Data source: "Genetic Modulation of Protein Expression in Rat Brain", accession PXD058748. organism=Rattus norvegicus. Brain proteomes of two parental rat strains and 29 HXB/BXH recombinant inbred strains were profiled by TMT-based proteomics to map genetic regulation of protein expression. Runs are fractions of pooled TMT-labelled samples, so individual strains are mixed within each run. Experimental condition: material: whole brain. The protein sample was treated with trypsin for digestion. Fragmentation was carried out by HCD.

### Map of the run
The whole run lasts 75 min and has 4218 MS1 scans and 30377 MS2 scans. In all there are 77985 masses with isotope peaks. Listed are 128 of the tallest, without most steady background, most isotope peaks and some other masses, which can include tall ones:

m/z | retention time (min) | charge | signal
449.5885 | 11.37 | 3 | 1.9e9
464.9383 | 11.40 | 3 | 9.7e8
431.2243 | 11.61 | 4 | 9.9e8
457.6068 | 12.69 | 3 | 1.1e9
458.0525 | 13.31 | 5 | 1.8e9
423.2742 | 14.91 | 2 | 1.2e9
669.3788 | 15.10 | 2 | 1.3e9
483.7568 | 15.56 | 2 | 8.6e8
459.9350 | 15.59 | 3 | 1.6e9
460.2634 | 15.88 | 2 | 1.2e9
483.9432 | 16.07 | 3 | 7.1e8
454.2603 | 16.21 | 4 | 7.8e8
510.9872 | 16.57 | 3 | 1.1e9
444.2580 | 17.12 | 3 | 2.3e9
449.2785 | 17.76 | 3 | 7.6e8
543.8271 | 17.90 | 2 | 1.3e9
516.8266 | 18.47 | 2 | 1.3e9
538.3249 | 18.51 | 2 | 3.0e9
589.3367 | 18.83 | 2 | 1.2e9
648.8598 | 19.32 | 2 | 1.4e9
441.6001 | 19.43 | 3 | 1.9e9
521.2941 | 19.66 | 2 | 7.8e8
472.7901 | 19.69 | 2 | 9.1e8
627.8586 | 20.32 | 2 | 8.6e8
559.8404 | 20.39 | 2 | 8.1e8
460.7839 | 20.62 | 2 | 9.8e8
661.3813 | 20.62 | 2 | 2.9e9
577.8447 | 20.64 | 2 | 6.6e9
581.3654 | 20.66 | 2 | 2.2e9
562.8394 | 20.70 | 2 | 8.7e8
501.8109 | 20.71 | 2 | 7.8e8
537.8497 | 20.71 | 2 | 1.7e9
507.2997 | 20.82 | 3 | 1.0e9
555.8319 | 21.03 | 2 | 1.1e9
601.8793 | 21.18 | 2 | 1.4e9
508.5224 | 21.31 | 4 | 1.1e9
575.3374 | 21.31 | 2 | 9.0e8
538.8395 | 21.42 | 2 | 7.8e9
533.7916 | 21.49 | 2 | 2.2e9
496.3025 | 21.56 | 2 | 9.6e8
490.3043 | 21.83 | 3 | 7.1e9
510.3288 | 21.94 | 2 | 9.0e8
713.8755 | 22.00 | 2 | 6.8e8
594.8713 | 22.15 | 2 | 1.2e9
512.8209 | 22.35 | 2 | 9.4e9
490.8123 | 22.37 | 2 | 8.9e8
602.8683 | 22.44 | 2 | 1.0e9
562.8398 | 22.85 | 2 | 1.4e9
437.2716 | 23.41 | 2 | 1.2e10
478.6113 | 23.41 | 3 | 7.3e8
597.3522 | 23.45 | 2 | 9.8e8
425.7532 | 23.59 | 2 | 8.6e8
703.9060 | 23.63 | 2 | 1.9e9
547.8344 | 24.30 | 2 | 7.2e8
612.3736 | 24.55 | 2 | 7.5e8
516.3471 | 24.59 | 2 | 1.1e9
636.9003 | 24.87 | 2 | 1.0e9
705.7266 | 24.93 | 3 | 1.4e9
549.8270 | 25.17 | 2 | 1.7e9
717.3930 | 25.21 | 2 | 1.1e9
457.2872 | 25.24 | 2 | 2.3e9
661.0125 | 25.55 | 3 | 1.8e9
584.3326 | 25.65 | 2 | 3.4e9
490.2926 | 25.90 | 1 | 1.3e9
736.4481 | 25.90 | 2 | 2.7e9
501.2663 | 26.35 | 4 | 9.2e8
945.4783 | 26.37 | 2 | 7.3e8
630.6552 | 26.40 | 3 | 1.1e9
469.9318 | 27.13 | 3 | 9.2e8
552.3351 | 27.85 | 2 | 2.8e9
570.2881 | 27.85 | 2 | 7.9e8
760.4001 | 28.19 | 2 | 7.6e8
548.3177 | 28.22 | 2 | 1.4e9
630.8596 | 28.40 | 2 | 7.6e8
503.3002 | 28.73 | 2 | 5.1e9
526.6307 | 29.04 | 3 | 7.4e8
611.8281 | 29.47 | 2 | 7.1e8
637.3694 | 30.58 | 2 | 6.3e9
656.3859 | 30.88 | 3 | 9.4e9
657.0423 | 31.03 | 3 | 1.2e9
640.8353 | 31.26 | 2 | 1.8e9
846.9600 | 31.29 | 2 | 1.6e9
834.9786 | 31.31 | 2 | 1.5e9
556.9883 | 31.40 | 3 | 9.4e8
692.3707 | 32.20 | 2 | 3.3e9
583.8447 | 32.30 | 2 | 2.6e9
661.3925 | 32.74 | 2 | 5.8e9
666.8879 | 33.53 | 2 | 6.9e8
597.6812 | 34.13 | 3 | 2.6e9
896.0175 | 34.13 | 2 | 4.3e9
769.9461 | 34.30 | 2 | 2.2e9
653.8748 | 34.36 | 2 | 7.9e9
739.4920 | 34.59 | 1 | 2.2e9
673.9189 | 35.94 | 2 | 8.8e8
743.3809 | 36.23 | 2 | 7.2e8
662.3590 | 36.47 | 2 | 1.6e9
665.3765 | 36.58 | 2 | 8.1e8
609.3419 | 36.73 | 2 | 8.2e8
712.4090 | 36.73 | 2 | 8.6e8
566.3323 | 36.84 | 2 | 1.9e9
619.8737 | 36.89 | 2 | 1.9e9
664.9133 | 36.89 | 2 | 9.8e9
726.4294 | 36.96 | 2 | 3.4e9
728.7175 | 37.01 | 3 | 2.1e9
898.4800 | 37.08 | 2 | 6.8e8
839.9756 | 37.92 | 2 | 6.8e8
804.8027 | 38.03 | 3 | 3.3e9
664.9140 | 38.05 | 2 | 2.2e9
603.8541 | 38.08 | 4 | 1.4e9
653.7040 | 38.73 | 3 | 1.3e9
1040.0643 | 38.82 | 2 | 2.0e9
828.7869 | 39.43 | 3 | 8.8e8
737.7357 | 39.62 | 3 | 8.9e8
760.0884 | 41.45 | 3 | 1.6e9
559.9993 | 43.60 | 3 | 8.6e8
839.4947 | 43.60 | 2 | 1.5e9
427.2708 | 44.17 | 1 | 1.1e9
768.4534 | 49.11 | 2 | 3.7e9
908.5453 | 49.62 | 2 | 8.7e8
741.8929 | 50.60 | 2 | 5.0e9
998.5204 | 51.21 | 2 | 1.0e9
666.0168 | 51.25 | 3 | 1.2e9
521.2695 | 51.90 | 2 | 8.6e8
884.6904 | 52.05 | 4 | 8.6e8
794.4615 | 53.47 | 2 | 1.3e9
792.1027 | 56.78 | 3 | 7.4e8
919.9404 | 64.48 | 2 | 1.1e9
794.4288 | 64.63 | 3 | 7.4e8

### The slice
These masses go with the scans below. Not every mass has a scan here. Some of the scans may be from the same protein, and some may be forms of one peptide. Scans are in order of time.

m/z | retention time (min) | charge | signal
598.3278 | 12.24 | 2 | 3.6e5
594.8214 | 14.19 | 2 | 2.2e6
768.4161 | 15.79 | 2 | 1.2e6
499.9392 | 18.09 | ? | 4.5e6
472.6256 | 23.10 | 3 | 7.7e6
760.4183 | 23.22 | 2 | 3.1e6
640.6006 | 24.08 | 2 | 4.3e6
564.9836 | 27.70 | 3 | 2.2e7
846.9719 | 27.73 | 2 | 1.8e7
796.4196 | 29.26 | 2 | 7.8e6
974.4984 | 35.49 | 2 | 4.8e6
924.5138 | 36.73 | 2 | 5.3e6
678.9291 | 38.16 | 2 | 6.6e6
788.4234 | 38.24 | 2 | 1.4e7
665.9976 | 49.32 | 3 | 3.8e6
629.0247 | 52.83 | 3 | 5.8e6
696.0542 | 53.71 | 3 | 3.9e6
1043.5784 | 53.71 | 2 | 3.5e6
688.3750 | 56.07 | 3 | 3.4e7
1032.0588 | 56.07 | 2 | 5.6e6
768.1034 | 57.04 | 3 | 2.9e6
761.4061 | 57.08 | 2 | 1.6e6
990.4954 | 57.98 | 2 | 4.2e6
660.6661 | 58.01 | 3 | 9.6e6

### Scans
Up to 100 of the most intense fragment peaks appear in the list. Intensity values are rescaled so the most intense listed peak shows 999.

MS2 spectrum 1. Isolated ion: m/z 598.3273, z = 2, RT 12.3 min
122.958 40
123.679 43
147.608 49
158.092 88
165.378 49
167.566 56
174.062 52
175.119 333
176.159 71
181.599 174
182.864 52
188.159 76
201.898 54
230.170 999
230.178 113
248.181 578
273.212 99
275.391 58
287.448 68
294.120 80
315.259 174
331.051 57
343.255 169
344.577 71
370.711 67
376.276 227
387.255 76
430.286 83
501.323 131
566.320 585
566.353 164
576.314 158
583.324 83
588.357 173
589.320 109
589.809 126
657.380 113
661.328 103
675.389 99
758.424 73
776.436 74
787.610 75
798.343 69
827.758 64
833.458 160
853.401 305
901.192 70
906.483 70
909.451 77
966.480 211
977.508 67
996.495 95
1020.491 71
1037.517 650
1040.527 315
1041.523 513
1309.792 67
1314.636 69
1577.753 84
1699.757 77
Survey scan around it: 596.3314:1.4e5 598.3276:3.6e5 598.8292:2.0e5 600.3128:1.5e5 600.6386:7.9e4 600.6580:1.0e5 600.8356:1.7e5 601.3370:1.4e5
Interpreted peaks: 158.092 y1-NH3; 175.119 y1; 230.170 cleaved tag; 315.259 a1; 343.255 b1; 430.286 b2; 501.323 b3; 588.357 b4; 589.320 precursor-H2O^2; 589.809 precursor-NH3^2; 657.380 b5-H2O; 675.389 b5; 758.424 b6-H2O; 776.436 b6; 833.458 b7; 853.401 y9
Proposed peptide: [+229.1629]-LSASSTGSTR (99%)
Source protein: Breast cancer anti-estrogen resistance protein 1 (Bcar1, Q63767)

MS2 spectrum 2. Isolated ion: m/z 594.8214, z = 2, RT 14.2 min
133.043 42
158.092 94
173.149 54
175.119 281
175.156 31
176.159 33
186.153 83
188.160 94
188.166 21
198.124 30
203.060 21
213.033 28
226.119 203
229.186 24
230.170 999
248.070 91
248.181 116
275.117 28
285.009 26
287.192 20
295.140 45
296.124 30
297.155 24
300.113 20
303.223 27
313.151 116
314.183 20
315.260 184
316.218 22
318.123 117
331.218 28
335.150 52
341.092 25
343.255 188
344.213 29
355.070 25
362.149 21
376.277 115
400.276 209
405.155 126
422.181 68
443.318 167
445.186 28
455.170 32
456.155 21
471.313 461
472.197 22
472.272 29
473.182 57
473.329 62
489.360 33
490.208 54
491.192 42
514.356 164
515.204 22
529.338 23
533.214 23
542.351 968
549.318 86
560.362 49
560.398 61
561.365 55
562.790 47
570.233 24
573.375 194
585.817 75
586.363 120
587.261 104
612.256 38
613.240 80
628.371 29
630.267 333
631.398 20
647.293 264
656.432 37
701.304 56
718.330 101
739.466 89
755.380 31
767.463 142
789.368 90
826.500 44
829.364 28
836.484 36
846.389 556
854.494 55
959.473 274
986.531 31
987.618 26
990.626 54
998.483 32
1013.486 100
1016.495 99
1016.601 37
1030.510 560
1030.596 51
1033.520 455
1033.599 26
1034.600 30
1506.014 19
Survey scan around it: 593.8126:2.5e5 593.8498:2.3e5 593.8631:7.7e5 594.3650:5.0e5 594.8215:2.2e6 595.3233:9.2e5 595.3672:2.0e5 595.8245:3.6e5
Interpreted peaks: 133.043 C(cam) immonium; 158.092 y1-NH3; 175.119 y1; 198.124 int. PQ-CO; 226.119 int. PQ; 230.170 cleaved tag; 248.070 int. SC[+57.0215]; 295.140 int. PQS-H2O; 297.155 int. APQ; 313.151 int. PQS; 315.260 a1; 318.123 y2-NH3; 335.150 y2; 343.255 b1; 400.276 b2; 405.155 y3-NH3; 422.181 y3; 443.318 a3; 471.313 b3; 473.182 int. PQSC[+57.0215]; 514.356 a4; 533.214 y4-NH3; 542.351 b4; 585.817 precursor-H2O^2; 630.267 y5-NH3; 647.293 y5; 701.304 y6-NH3; 718.330 y6; 739.466 a6; 767.463 b6; 789.368 y7; 826.500 a7; 829.364 y8-NH3; 836.484 b7-H2O; 846.389 y8; 854.494 b7
Proposed peptide: [+229.1629]-LGAAPQSC[+57.0215]R (99%)
Source protein: Rap associating with DIL domain (Radil, A0A8I5ZWZ1)

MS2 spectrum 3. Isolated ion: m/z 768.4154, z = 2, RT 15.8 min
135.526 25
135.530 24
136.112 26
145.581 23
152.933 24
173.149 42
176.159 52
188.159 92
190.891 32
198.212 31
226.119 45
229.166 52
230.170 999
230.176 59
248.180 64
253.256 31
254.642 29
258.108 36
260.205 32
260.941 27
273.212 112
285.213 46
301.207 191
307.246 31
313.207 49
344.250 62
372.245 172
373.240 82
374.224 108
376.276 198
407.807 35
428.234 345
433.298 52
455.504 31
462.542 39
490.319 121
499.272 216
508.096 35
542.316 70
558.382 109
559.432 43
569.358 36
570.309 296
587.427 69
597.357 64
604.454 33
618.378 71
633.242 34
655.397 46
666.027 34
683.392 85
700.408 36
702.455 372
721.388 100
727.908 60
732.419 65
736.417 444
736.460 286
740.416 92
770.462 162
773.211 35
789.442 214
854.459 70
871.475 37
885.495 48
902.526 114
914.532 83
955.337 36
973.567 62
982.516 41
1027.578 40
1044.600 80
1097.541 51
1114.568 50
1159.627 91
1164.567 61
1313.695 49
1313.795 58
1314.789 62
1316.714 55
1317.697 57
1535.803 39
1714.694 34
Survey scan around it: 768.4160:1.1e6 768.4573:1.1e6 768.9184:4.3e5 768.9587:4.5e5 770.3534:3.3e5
Interpreted peaks: 230.170 cleaved tag; 376.276 y1; 428.234 b2-CH4SO; 490.319 y2; 499.272 b3-CH4SO; 570.309 b4-CH4SO; 618.378 y3; 683.392 b5-CH4SO; 732.419 y4; 736.417 precursor-CH4SO^2; 740.416 b6-CH4SO; 789.442 y5; 854.459 b7-CH4SO; 885.495 y6-NH3; 902.526 y6; 973.567 y7; 982.516 b8-CH4SO; 1027.578 y8-NH3; 1044.600 y8; 1159.627 y9
Proposed peptide: [+229.1629]-M[+15.9949]DAAIGNQNK[+229.1629] (90%)
Source protein: F-actin monooxygenase (Mical3, A0A8I6A4K7)

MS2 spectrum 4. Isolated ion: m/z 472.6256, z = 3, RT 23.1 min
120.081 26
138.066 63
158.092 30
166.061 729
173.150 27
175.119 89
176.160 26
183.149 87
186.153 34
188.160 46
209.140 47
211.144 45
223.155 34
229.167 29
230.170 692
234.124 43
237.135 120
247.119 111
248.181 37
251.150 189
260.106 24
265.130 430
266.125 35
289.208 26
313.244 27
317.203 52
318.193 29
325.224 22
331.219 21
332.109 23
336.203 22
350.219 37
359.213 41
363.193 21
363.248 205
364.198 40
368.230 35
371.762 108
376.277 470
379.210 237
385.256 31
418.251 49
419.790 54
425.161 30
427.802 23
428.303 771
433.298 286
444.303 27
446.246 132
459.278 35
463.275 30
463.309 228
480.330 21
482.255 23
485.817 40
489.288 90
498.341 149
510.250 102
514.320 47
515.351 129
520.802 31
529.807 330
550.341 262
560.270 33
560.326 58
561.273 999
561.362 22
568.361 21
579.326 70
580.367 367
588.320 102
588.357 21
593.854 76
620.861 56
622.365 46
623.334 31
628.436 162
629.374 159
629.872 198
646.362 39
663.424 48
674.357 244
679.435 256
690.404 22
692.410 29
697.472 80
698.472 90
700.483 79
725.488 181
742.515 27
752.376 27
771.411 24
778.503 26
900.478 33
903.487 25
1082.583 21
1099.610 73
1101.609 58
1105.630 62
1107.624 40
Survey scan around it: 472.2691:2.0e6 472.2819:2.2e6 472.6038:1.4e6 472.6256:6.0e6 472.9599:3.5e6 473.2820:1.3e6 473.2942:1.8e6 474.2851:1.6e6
Interpreted peaks: 230.170 cleaved tag; 289.208 a1; 317.203 b1; 363.248 y4-NH3^2; 371.762 y4^2; 376.277 y1; 418.251 a2; 419.790 y5-NH3^2; 428.303 y5^2; 446.246 b2; 480.330 int. LPLR; 485.817 y6^2; 515.351 y2-NH3; 520.802 b7^2; 550.341 y7^2; 561.273 b3; 628.436 y3-NH3; 646.362 a4; 674.357 b4; 725.488 y4-NH3; 742.515 y4; 771.411 b5
Proposed peptide: [+229.1629]-SEDLPLRK[+229.1629] (99%)
Source protein: Extended synaptotagmin-1 (Esyt1, Q9Z1X1)
Probably mixed in: [+229.1629]-TAGEHLGVTFR (3+, m/z 472.93): 175.119 y1; 459.278 b3; 579.326 y5; 588.320 b4; 692.410 y6

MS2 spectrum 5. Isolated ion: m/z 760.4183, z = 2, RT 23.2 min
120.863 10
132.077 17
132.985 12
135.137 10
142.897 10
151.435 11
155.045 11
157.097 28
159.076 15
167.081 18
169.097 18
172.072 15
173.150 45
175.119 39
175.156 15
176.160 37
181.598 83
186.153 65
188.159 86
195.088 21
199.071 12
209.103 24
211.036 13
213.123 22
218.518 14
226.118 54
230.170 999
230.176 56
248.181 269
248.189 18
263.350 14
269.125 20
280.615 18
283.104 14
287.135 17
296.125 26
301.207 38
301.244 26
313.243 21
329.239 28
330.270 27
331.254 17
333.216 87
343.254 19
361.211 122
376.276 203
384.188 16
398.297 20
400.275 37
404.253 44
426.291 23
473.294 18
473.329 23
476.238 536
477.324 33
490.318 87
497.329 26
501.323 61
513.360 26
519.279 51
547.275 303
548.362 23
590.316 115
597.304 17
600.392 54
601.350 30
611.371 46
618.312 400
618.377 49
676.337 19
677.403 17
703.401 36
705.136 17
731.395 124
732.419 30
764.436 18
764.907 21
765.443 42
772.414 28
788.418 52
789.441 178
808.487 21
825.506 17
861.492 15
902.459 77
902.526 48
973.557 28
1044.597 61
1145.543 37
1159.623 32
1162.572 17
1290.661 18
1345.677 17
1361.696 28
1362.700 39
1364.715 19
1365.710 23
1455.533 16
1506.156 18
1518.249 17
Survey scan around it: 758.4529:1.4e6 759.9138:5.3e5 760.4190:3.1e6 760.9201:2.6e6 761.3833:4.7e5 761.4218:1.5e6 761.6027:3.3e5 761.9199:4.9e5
Against scan 3, this peptide measures about 15.99 Da lighter. Shared peaks include scan 3's y2, y3, y4, y5, y6, y7, y8 and y9.
Interpreted peaks: 172.072 int. GN; 230.170 cleaved tag; 333.216 a1; 361.211 b1; 376.276 y1; 473.294 y2-NH3; 476.238 b2; 490.318 y2; 519.279 a3; 547.275 b3; 590.316 a4; 601.350 y3-NH3; 618.312 b4; 618.377 y3; 703.401 a5; 731.395 b5; 732.419 y4; 772.414 y5-NH3; 788.418 b6; 789.441 y5; 902.459 b7; 902.526 y6; 973.557 y7; 1044.597 y8; 1159.623 y9
Proposed peptide: [+229.1629]-MDAAIGNQNK[+229.1629] (99%)
Source protein: F-actin monooxygenase (Mical3, A0A8I6A4K7)

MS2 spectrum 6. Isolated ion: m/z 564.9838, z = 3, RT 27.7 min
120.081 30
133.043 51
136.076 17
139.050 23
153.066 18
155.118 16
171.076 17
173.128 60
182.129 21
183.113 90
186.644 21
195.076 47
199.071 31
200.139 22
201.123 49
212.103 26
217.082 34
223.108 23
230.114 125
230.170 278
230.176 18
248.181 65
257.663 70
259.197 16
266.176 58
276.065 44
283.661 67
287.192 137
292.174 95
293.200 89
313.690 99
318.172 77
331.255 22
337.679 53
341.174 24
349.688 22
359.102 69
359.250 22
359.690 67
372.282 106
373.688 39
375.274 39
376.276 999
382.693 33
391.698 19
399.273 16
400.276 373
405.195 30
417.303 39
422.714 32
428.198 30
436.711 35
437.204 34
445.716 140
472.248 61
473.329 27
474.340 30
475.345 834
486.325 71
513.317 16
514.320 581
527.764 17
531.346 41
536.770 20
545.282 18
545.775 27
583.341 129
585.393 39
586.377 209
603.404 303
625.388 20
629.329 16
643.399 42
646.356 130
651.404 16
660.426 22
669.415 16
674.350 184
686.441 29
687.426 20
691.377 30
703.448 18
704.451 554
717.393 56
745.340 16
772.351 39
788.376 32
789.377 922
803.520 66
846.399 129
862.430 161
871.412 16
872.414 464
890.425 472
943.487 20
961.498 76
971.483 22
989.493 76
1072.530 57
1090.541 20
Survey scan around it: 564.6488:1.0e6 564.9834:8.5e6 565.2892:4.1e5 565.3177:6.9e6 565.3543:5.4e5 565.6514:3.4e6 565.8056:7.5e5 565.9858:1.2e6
Interpreted peaks: 133.043 C(cam) immonium; 173.128 int. TV-CO; 183.113 int. TV-H2O; 199.071 int. DT-H2O; 201.123 int. TV; 212.103 int. TQ-H2O; 217.082 int. DT; 230.114 int. TQ; 230.170 cleaved tag; 259.197 a1; 276.065 int. C[+57.0215]D; 287.192 b1; 359.250 y1-NH3; 372.282 a2; 376.276 y1; 400.276 b2; 475.345 y2; 486.325 a3; 514.320 b3; 585.393 y3-H2O; 586.377 y3-NH3; 603.404 y3; 646.356 a4; 674.350 b4; 686.441 y4-H2O; 687.426 y4-NH3; 704.451 y4; 772.351 b5-NH3; 789.377 b5; 803.520 y5; 862.430 a6; 872.414 b6-H2O; 890.425 b6; 961.498 a7; 971.483 b7-H2O; 989.493 b7; 1072.530 b8-H2O; 1090.541 b8
Proposed peptide: [+229.1629]-GLNC[+57.0215]DTVTQVK[+229.1629] (99%)
Source protein: Plexin-A1 (Plxna1, A0A8I6AGW9)

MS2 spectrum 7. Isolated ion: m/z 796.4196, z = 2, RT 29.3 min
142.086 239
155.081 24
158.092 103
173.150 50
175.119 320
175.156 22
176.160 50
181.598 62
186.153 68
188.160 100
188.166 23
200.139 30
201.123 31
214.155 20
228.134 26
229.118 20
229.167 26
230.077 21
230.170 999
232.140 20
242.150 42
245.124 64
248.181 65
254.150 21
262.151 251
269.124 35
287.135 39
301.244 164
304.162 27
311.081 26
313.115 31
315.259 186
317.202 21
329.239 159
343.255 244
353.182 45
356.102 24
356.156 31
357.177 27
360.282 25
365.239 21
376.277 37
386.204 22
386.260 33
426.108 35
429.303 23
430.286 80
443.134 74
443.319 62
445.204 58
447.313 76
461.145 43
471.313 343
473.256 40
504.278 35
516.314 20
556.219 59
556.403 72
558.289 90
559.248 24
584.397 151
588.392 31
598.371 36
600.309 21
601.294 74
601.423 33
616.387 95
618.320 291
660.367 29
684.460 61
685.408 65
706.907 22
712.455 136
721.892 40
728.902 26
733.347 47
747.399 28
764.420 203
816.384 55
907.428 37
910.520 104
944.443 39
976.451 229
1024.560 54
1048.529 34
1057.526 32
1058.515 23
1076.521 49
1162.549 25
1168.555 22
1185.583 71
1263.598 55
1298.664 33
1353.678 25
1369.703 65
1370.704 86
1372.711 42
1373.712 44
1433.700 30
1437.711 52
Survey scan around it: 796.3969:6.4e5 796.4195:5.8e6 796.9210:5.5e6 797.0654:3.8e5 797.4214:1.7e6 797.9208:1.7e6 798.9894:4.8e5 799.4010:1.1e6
Interpreted peaks: 158.092 y1-NH3; 175.119 y1; 230.170 cleaved tag; 245.124 y2-NH3; 262.151 y2; 315.259 a1; 343.255 b1; 357.177 int. NLE; 443.319 a2; 471.313 b2; 504.278 y4; 556.403 a3; 584.397 b3; 600.309 y5-H2O; 601.294 y5-NH3; 618.320 y5; 684.460 a4; 712.455 b4; 733.347 y6; 764.420 precursor-CH4SO^2; 816.384 y7-CH4SO; 910.520 b6-CH4SO; 944.443 y8-CH4SO; 1024.560 b7-CH4SO; 1057.526 y9-CH4SO; 1185.583 y10-CH4SO
Proposed peptide: [+229.1629]-LQLQM[+15.9949]DNLESR (99%)
Source protein: Plexin-A1 (Plxna1, A0A8I6AGW9)

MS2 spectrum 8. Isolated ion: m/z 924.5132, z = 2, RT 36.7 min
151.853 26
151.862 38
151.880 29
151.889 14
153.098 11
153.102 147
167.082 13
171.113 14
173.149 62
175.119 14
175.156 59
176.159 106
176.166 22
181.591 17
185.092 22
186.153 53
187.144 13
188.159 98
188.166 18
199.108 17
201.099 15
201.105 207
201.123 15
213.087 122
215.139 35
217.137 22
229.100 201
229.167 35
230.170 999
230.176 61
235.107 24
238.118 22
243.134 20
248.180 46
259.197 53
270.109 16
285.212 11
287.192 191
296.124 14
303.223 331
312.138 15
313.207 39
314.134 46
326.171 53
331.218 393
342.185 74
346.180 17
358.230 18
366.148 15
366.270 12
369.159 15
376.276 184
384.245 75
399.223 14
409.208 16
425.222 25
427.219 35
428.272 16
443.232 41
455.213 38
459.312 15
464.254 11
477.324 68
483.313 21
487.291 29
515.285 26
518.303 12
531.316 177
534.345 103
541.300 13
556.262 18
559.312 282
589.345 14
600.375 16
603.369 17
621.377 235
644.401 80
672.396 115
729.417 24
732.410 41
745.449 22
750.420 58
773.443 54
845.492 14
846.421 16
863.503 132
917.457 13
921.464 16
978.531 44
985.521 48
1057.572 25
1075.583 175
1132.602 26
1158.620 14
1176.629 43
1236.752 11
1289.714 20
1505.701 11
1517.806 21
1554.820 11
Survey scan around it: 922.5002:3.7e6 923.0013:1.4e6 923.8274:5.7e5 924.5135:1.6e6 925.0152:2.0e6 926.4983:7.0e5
Interpreted peaks: 171.113 int. TP-CO; 185.092 int. PD-CO; 187.144 int. IT-CO; 199.108 int. TP; 201.105 int. PM-CO; 213.087 int. PD; 215.139 int. IT; 229.100 int. PM; 230.170 cleaved tag; 243.134 int. LE; 296.124 int. TPD-H2O; 303.223 a1; 314.134 int. TPD; 326.171 int. PDL; 331.218 b1; 342.185 int. PMI; 346.180 int. MIT; 376.276 y1; 427.219 int. ITPD; 428.272 b2; 443.232 int. PMIT; 455.213 int. PDLE; 459.312 y2-H2O; 477.324 y2; 531.316 a3; 534.345 y3; 541.300 b3-H2O; 559.312 b3; 603.369 y4-H2O; 621.377 y4; 644.401 a4; 672.396 b4; 732.410 y5-H2O; 745.449 a5; 750.420 y5; 773.443 b5; 845.492 y6-H2O; 863.503 y6; 978.531 y7; 985.521 b7; 1057.572 y8-H2O; 1075.583 y8; 1158.620 y9-H2O; 1176.629 y9; 1289.714 y10; 1517.806 y12
Proposed peptide: [+229.1629]-TPMITPDLESGTK[+229.1629] (99%)
Source protein: Plexin-A1 (Plxna1, A0A8I6AGW9)

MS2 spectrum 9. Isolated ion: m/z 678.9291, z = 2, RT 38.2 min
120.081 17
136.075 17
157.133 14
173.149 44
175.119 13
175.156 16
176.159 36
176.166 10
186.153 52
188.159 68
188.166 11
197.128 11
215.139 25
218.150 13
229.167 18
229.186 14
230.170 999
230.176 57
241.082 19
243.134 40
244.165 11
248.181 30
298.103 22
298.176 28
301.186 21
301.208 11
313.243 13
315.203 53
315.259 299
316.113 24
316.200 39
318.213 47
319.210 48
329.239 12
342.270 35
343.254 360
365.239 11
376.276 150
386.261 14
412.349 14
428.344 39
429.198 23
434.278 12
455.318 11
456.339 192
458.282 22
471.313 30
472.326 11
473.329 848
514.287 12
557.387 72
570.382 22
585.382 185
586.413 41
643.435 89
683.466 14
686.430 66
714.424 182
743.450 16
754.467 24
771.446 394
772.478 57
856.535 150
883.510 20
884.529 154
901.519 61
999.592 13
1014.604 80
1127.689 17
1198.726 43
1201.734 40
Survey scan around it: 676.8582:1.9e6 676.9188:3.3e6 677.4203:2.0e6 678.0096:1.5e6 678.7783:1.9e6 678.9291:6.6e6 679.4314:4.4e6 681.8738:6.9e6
Interpreted peaks: 215.139 int. LE-CO; 230.170 cleaved tag; 243.134 int. LE; 298.103 int. EEG-H2O; 315.259 a1; 316.113 int. EEG; 343.254 b1; 376.276 y1; 428.344 a2; 429.198 int. LEEG; 455.318 y2-H2O; 456.339 b2; 473.329 y2; 557.387 a3; 585.382 b3; 586.413 y3; 643.435 y4; 686.430 a4; 714.424 b4; 743.450 a5; 754.467 y5-H2O; 771.446 b5; 772.478 y5; 856.535 a6; 883.510 y6-H2O; 884.529 b6; 901.519 y6; 1014.604 y7
Proposed peptide: [+229.1629]-ILEEGLPK[+229.1629] (99%)
Source protein: Progestin and adipoQ receptor family member VIII (Paqr8, A0A8I5XVB9)

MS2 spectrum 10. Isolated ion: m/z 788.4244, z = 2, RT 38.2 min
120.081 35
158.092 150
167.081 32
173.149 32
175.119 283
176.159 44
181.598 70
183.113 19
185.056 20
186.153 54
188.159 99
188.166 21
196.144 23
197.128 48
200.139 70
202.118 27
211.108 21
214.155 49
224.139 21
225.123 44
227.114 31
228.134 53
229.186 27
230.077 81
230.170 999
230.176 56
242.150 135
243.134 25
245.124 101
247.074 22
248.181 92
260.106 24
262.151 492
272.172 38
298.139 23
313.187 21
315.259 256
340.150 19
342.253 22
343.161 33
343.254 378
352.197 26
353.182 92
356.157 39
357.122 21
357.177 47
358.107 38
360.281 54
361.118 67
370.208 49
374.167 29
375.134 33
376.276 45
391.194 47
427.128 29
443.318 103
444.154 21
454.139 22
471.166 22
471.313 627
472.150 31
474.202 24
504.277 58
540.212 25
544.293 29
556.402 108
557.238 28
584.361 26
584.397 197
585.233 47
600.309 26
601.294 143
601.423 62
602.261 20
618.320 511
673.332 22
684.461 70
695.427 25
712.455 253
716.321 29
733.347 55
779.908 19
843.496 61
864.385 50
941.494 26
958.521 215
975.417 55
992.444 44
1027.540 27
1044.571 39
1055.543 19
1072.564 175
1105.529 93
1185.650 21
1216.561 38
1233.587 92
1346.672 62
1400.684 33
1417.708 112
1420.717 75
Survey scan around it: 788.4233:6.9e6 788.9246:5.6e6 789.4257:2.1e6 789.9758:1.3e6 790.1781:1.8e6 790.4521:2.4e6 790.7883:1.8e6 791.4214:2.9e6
Relative to scan 7, the neutral mass is about 15.99 Da lighter. Shared peaks include that scan's b2, b3, b4, y1, y2, y4, y5 and y6.
Interpreted peaks: 158.092 y1-NH3; 175.119 y1; 200.139 int. NL-CO; 214.155 int. QL-CO; 225.123 int. LE-H2O; 228.134 int. NL; 230.077 int. DN; 230.170 cleaved tag; 242.150 int. QL; 243.134 int. LE; 245.124 y2-NH3; 247.074 int. MD; 260.106 int. QM; 262.151 y2; 315.259 a1; 343.161 int. DNL; 343.254 b1; 357.177 int. NLE; 361.118 int. MDN; 370.208 int. QLQ; 374.167 y3-NH3; 375.134 int. QMD; 391.194 y3; 443.318 a2; 471.313 b2; 474.202 int. MDNL; 504.277 y4; 556.402 a3; 584.397 b3; 600.309 y5-H2O; 601.294 y5-NH3; 618.320 y5; 684.461 a4; 695.427 b4-NH3; 712.455 b4; 716.321 y6-NH3; 733.347 y6; 779.908 precursor-NH3^2; 843.496 b5; 864.385 y7; 941.494 b6-NH3; 958.521 b6; 975.417 y8-NH3; 992.444 y8; 1044.571 a7; 1055.543 b7-NH3; 1072.564 b7; 1105.529 y9; 1185.650 b8; 1216.561 y10-NH3; 1233.587 y10
Proposed peptide: [+229.1629]-LQLQMDNLESR (99%)
Source protein: Plexin-A1 (Plxna1, A0A8I6AGW9)

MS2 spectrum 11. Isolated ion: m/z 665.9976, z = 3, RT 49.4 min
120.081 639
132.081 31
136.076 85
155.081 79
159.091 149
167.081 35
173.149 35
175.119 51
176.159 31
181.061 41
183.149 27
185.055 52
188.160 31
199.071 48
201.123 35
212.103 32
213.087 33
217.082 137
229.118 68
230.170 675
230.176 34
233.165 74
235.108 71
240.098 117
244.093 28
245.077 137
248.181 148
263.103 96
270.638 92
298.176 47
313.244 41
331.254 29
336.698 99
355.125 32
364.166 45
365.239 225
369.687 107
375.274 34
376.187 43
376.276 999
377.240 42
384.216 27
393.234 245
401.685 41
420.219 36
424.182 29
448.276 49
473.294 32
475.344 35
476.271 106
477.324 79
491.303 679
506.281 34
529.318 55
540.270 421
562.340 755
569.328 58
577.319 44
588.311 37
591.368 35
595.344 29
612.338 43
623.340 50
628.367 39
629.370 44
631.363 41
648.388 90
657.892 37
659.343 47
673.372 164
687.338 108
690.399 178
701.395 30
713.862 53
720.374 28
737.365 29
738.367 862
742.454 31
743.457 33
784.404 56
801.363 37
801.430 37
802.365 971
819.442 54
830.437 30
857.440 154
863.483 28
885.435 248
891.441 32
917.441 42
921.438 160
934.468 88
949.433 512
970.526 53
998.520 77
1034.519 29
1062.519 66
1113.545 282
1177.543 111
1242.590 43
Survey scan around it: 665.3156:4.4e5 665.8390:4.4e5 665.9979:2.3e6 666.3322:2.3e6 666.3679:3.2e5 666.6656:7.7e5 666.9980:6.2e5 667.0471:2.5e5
Interpreted peaks: 120.081 F immonium; 136.076 Y immonium; 201.123 int. LD-CO; 217.082 int. DE-CO; 229.118 int. LD; 230.170 cleaved tag; 235.108 int. FD-CO; 245.077 int. DE; 263.103 int. FD; 336.698 y4-H2O^2; 365.239 a1; 376.187 int. DFL; 376.276 y1; 393.234 b1; 473.294 y2-H2O; 476.271 b2-CH4SO; 491.303 y2; 540.270 b2; 562.340 y3; 623.340 b3-CH4SO; 659.343 a3; 673.372 y4-NH3; 687.338 b3; 690.399 y4; 738.367 b4-CH4SO; 801.430 y5-H2O; 802.365 b4; 819.442 y5; 885.435 b5-CH4SO; 917.441 y6-NH3; 921.438 a5; 934.468 y6; 949.433 b5; 998.520 b6-CH4SO; 1034.519 a6; 1062.519 b6; 1113.545 b7-CH4SO; 1177.543 b7; 1242.590 b8-CH4SO
Proposed peptide: [+229.1629]-YM[+15.9949]FDFLDEQADK[+229.1629] (99%)
Source protein: Plexin-A1 (Plxna1, A0A8I6AGW9)

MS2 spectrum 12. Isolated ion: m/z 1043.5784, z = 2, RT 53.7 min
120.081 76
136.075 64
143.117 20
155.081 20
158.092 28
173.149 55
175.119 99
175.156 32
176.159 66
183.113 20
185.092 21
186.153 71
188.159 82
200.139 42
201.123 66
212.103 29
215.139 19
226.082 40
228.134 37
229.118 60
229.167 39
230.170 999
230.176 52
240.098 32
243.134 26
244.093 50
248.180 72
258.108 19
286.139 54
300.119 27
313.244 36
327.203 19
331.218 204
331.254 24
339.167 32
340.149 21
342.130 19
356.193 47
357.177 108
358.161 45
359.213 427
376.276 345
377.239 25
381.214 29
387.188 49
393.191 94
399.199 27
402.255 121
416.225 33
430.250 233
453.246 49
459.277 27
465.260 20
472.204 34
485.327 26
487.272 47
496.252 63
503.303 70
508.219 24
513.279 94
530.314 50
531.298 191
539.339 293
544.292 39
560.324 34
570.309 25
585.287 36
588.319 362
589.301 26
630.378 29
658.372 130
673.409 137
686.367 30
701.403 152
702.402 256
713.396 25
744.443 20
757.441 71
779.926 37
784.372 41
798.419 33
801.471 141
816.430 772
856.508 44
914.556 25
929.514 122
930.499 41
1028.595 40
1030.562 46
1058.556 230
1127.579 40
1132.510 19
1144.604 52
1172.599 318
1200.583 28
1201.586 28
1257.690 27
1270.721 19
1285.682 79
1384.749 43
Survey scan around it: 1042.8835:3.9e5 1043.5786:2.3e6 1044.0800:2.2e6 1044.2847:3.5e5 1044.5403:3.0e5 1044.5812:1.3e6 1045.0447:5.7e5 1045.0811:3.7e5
Interpreted peaks: 136.075 Y immonium; 200.139 int. NI-CO; 201.123 int. ID-CO; 215.139 int. LE-CO; 226.082 int. EN-H2O; 228.134 int. NI; 229.118 int. ID; 230.170 cleaved tag; 243.134 int. LE; 244.093 int. EN; 286.139 int. GID; 327.203 int. NIV; 331.218 a1; 339.167 int. LEN-H2O; 340.149 int. DLE-H2O; 357.177 int. LEN; 358.161 int. DLE; 359.213 b1; 376.276 y1; 387.188 int. TGID; 402.255 a2; 430.250 b2; 472.204 int. DLEN; 503.303 a3; 531.298 b3; 539.339 y2; 560.324 a4; 570.309 b4-H2O; 588.319 b4; 673.409 a5; 701.403 b5; 702.402 y3; 798.419 b6-H2O; 801.471 y4; 816.430 b6; 914.556 y5; 929.514 b7; 1028.595 y6; 1030.562 a8; 1058.556 b8; 1144.604 a9; 1172.599 b9; 1257.690 a10; 1270.721 y8; 1285.682 b10; 1384.749 b11
Proposed peptide: [+229.1629]-EATGIDLENIVYYK[+229.1629] (99%)
Source protein: F-actin monooxygenase (Mical3, A0A8I6A4K7)

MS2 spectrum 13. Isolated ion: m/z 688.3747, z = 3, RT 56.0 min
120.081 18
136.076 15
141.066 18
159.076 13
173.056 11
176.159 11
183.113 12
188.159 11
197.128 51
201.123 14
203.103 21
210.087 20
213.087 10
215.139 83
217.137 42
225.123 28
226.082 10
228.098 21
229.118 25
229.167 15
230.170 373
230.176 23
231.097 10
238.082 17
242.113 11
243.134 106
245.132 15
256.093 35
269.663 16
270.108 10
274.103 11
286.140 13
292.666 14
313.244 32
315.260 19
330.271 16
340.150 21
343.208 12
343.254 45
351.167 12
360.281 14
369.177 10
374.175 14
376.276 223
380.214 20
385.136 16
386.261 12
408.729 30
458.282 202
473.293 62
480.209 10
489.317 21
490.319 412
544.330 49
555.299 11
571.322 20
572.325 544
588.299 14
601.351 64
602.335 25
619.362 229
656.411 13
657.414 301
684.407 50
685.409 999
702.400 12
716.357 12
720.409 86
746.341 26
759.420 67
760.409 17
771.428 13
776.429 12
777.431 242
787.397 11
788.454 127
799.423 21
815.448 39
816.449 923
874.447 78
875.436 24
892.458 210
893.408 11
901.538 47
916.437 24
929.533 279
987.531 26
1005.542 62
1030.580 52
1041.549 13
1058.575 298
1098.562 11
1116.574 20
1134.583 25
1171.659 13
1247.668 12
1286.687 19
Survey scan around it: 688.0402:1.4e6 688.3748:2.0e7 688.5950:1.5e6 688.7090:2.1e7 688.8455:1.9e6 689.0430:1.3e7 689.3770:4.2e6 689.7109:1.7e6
Interpreted peaks: 141.066 int. GT-H2O; 159.076 int. GT; 173.056 int. DG; 201.123 int. LD-CO; 203.103 int. TE-CO; 213.087 int. TE-H2O; 215.139 int. LE-CO; 217.137 int. LM-CO; 225.123 int. LE-H2O; 229.118 int. LD; 230.170 cleaved tag; 231.097 int. TE; 243.134 int. LE; 245.132 int. LM; 256.093 int. DGT-H2O; 274.103 int. DGT; 286.140 int. LDG; 315.260 a1; 343.254 b1; 374.175 int. MLE; 376.276 y1; 380.214 y5-H2O^2; 458.282 b2; 473.293 y2-NH3; 490.319 y2; 544.330 a3; 555.299 b3-NH3; 572.325 b3; 601.351 y3-H2O; 602.335 y3-NH3; 619.362 y3; 657.414 a4; 685.409 b4; 702.400 y4-H2O; 720.409 y4; 759.420 y5-H2O; 760.409 y5-NH3; 777.431 y5; 788.454 a5; 799.423 b5-NH3; 816.449 b5; 874.447 y6-H2O; 875.436 y6-NH3; 892.458 y6; 901.538 a6; 929.533 b6; 987.531 y7-H2O; 1005.542 y7; 1030.580 a7; 1041.549 b7-NH3; 1058.575 b7; 1116.574 y8-H2O; 1134.583 y8; 1171.659 b8; 1247.668 y9; 1286.687 b9
Proposed peptide: [+229.1629]-LDNLMLELDGTENK[+229.1629] (99%)
Source protein: Gamma-enolase (Eno2, P07323)

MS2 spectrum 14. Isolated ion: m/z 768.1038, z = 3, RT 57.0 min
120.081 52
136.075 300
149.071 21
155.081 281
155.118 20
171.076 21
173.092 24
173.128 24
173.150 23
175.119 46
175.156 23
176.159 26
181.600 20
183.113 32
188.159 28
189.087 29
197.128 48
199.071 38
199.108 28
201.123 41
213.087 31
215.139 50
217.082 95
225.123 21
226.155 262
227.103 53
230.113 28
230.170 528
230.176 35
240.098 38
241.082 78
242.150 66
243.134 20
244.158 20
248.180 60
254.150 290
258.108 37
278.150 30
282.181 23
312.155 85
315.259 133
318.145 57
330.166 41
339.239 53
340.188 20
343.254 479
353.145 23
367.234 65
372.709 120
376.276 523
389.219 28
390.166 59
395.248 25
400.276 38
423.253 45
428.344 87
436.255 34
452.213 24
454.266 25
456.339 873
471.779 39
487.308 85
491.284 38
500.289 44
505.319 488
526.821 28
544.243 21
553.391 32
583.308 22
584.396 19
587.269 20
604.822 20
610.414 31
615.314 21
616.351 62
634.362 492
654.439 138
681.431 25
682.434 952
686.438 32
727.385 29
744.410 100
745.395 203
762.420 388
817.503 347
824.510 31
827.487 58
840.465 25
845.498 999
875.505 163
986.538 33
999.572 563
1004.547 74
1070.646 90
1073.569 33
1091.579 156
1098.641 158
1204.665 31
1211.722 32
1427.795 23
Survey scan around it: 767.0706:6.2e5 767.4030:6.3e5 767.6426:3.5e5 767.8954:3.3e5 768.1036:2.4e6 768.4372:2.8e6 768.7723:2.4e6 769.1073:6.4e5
Interpreted peaks: 136.075 Y immonium; 155.081 int. PG; 173.128 int. LS-CO; 183.113 int. LS-H2O; 189.087 int. SE-CO; 199.071 int. SE-H2O; 199.108 int. PE-CO; 201.123 int. LS; 215.139 int. EI-CO; 217.082 int. SE; 225.123 int. EI-H2O; 227.103 int. PE; 230.113 int. QE-CO; 230.170 cleaved tag; 240.098 int. QE-H2O; 242.150 int. IQ; 243.134 int. EI; 244.158 y2-H2O^2; 254.150 int. PGV; 258.108 int. QE; 312.155 int. LSE-H2O; 315.259 a1; 318.145 int. YPG; 330.166 int. LSE; 340.188 int. LPE; 343.254 b1; 367.234 int. PGVL; 372.709 y4-H2O^2; 376.276 y1; 390.166 int. PEY; 428.344 a2; 454.266 int. PGVLS; 456.339 b2; 487.308 y2-H2O; 505.319 y2; 544.243 int. PEYPG; 553.391 b3; 583.308 int. PGVLSE; 616.351 y3-H2O; 634.362 y3; 654.439 a4; 682.434 b4; 744.410 y4-H2O; 745.395 y4-NH3; 762.420 y4; 817.503 a5; 827.487 b5-H2O; 845.498 b5; 875.505 y5; 986.538 y6-H2O; 999.572 b7; 1004.547 y6; 1070.646 a8; 1073.569 y7-H2O; 1091.579 y7; 1098.641 b8; 1204.665 y8; 1211.722 b9; 1427.795 b11
Proposed peptide: [+229.1629]-LLPEYPGVLSEIQEEK[+229.1629] (99%)
Source protein: Dihydrofolate reductase (Dhfr, Q920D2)

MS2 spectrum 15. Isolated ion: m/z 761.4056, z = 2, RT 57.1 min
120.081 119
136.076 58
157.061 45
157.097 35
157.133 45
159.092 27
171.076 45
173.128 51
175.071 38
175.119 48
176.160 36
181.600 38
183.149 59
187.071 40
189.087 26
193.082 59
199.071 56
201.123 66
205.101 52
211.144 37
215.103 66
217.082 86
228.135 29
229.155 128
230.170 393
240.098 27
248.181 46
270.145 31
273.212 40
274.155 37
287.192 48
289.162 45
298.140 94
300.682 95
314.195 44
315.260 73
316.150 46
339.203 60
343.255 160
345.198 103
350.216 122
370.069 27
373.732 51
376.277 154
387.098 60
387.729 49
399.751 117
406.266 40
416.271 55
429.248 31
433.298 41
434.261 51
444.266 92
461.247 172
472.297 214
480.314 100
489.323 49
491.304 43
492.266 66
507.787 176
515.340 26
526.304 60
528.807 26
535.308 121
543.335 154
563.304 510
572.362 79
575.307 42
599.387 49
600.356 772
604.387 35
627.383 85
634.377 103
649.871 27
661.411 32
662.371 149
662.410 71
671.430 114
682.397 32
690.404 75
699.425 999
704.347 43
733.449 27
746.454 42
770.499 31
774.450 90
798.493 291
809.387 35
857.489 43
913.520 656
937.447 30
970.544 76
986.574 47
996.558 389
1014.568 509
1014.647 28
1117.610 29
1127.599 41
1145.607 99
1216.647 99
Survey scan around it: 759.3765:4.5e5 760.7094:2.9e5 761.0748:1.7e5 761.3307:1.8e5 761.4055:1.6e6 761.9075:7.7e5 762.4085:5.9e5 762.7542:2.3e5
Interpreted peaks: 173.128 int. LS-CO; 175.071 y2-H2O; 189.087 int. DT-CO; 193.082 y2; 199.071 int. DT-H2O; 201.123 int. LS; 215.103 int. VD; 217.082 int. DT; 228.135 int. QV; 230.170 cleaved tag; 298.140 int. VDT-H2O; 315.260 a1; 316.150 int. VDT; 343.255 b1; 472.297 b2; 572.362 a3; 600.356 b3; 671.430 a4; 682.397 b4-NH3; 699.425 b4; 770.499 a5; 798.493 b5; 913.520 b6; 986.574 a7; 996.558 b7-H2O; 1014.568 b7; 1117.610 a8; 1127.599 b8-H2O; 1145.607 b8; 1216.647 b9
Proposed peptide: [+229.1629]-LEQVVDTMALSS (99%)
Source protein: Plexin-A1 (Plxna1, A0A8I6AGW9)

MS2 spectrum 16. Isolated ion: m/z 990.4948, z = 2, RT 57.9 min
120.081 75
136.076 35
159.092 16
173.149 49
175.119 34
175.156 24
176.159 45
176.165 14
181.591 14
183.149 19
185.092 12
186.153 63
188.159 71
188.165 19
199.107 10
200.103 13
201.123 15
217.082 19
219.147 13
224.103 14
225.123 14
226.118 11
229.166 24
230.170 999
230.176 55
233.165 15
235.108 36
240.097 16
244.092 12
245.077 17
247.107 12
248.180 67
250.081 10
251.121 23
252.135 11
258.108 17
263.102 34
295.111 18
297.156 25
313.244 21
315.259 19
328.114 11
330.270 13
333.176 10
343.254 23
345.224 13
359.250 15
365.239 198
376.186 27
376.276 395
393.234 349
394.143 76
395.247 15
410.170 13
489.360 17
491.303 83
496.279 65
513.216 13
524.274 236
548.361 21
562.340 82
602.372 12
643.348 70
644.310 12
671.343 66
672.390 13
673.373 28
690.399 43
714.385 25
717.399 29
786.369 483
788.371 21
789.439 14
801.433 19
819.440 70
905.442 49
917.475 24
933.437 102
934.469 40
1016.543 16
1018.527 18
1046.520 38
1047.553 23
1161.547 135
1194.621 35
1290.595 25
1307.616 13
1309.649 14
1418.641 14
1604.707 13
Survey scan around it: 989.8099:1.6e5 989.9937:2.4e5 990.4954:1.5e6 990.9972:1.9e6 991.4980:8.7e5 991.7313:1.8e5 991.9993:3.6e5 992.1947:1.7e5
Compared with scan 11, the neutral mass is about 16.00 Da lighter. Recurring here: that scan's b1, y1, y2, y3, y4, y5 and y6. Moved by the same mass: scan 11's b2 to 524.274, b3 to 671.343, b4 to 786.369, b5 to 933.437, b6 to 1046.520.
Interpreted peaks: 120.081 F immonium; 136.076 Y immonium; 200.103 int. QA; 217.082 int. DE-CO; 230.170 cleaved tag; 235.108 int. FD-CO; 240.097 int. EQ-H2O; 245.077 int. DE; 258.108 int. EQ; 263.102 int. FD; 359.250 y1-NH3; 365.239 a1; 376.186 int. DFL; 376.276 y1; 393.234 b1; 394.143 int. MFD; 410.170 int. FDF; 491.303 y2; 496.279 a2; 524.274 b2; 562.340 y3; 643.348 a3; 671.343 b3; 672.390 y4-H2O; 673.373 y4-NH3; 690.399 y4; 786.369 b4; 801.433 y5-H2O; 819.440 y5; 905.442 a5; 933.437 b5; 934.469 y6; 1018.527 a6; 1046.520 b6; 1047.553 y7; 1161.547 b7; 1194.621 y8; 1290.595 b8; 1309.649 y9; 1418.641 b9; 1604.707 b11
Proposed peptide: [+229.1629]-YMFDFLDEQADK[+229.1629] (99%)
Source protein: Plexin-A1 (Plxna1, A0A8I6AGW9)

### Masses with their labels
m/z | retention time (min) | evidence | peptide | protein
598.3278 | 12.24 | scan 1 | [+229.1629]-LSASSTGSTR | Bcar1
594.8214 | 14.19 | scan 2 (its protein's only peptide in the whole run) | [+229.1629]-LGAAPQSC[+57.0215]R | Radil (rests on one peptide)
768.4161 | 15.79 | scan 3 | [+229.1629]-M[+15.9949]DAAIGNQNK[+229.1629] | Mical3
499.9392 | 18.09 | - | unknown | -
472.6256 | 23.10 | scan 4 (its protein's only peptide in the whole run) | [+229.1629]-SEDLPLRK[+229.1629] | Esyt1 (rests on one peptide)
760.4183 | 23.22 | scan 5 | [+229.1629]-MDAAIGNQNK[+229.1629] | Mical3
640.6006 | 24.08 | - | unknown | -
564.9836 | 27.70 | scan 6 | [+229.1629]-GLNC[+57.0215]DTVTQVK[+229.1629] | Plxna1
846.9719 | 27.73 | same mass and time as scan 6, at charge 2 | [+229.1629]-GLNC[+57.0215]DTVTQVK[+229.1629] | Plxna1
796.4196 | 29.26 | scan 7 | [+229.1629]-LQLQM[+15.9949]DNLESR | Plxna1
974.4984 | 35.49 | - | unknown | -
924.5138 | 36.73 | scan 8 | [+229.1629]-TPMITPDLESGTK[+229.1629] | Plxna1
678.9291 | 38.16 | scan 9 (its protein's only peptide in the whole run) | [+229.1629]-ILEEGLPK[+229.1629] | Paqr8 (rests on one peptide)
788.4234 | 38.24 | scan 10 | [+229.1629]-LQLQMDNLESR | Plxna1
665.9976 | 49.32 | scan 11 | [+229.1629]-YM[+15.9949]FDFLDEQADK[+229.1629] | Plxna1
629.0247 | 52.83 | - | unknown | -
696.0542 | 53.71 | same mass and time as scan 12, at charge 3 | [+229.1629]-EATGIDLENIVYYK[+229.1629] | Mical3
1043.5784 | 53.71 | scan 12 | [+229.1629]-EATGIDLENIVYYK[+229.1629] | Mical3
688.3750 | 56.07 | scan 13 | [+229.1629]-LDNLMLELDGTENK[+229.1629] | Eno2
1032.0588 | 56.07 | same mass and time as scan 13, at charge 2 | [+229.1629]-LDNLMLELDGTENK[+229.1629] | Eno2
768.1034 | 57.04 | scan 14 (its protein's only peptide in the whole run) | [+229.1629]-LLPEYPGVLSEIQEEK[+229.1629] | Dhfr (rests on one peptide)
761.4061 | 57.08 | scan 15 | [+229.1629]-LEQVVDTMALSS | Plxna1
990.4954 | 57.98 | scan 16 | [+229.1629]-YMFDFLDEQADK[+229.1629] | Plxna1
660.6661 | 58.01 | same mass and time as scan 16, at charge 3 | [+229.1629]-YMFDFLDEQADK[+229.1629] | Plxna1

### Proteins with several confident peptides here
- Scans 3, 5 and 12: 2 peptides of F-actin monooxygenase (Mical3, A0A8I6A4K7). These scans cover residues 280-293 and 712-721 of its 2200 residues.
- Scans 6, 7, 8, 10, 11, 15 and 16: 5 peptides of Plexin-A1 (Plxna1, A0A8I6AGW9). These scans cover residues 1380-1390, 1621-1631, 1739-1751, 1816-1827 and 1984-1995 of its 1995 residues.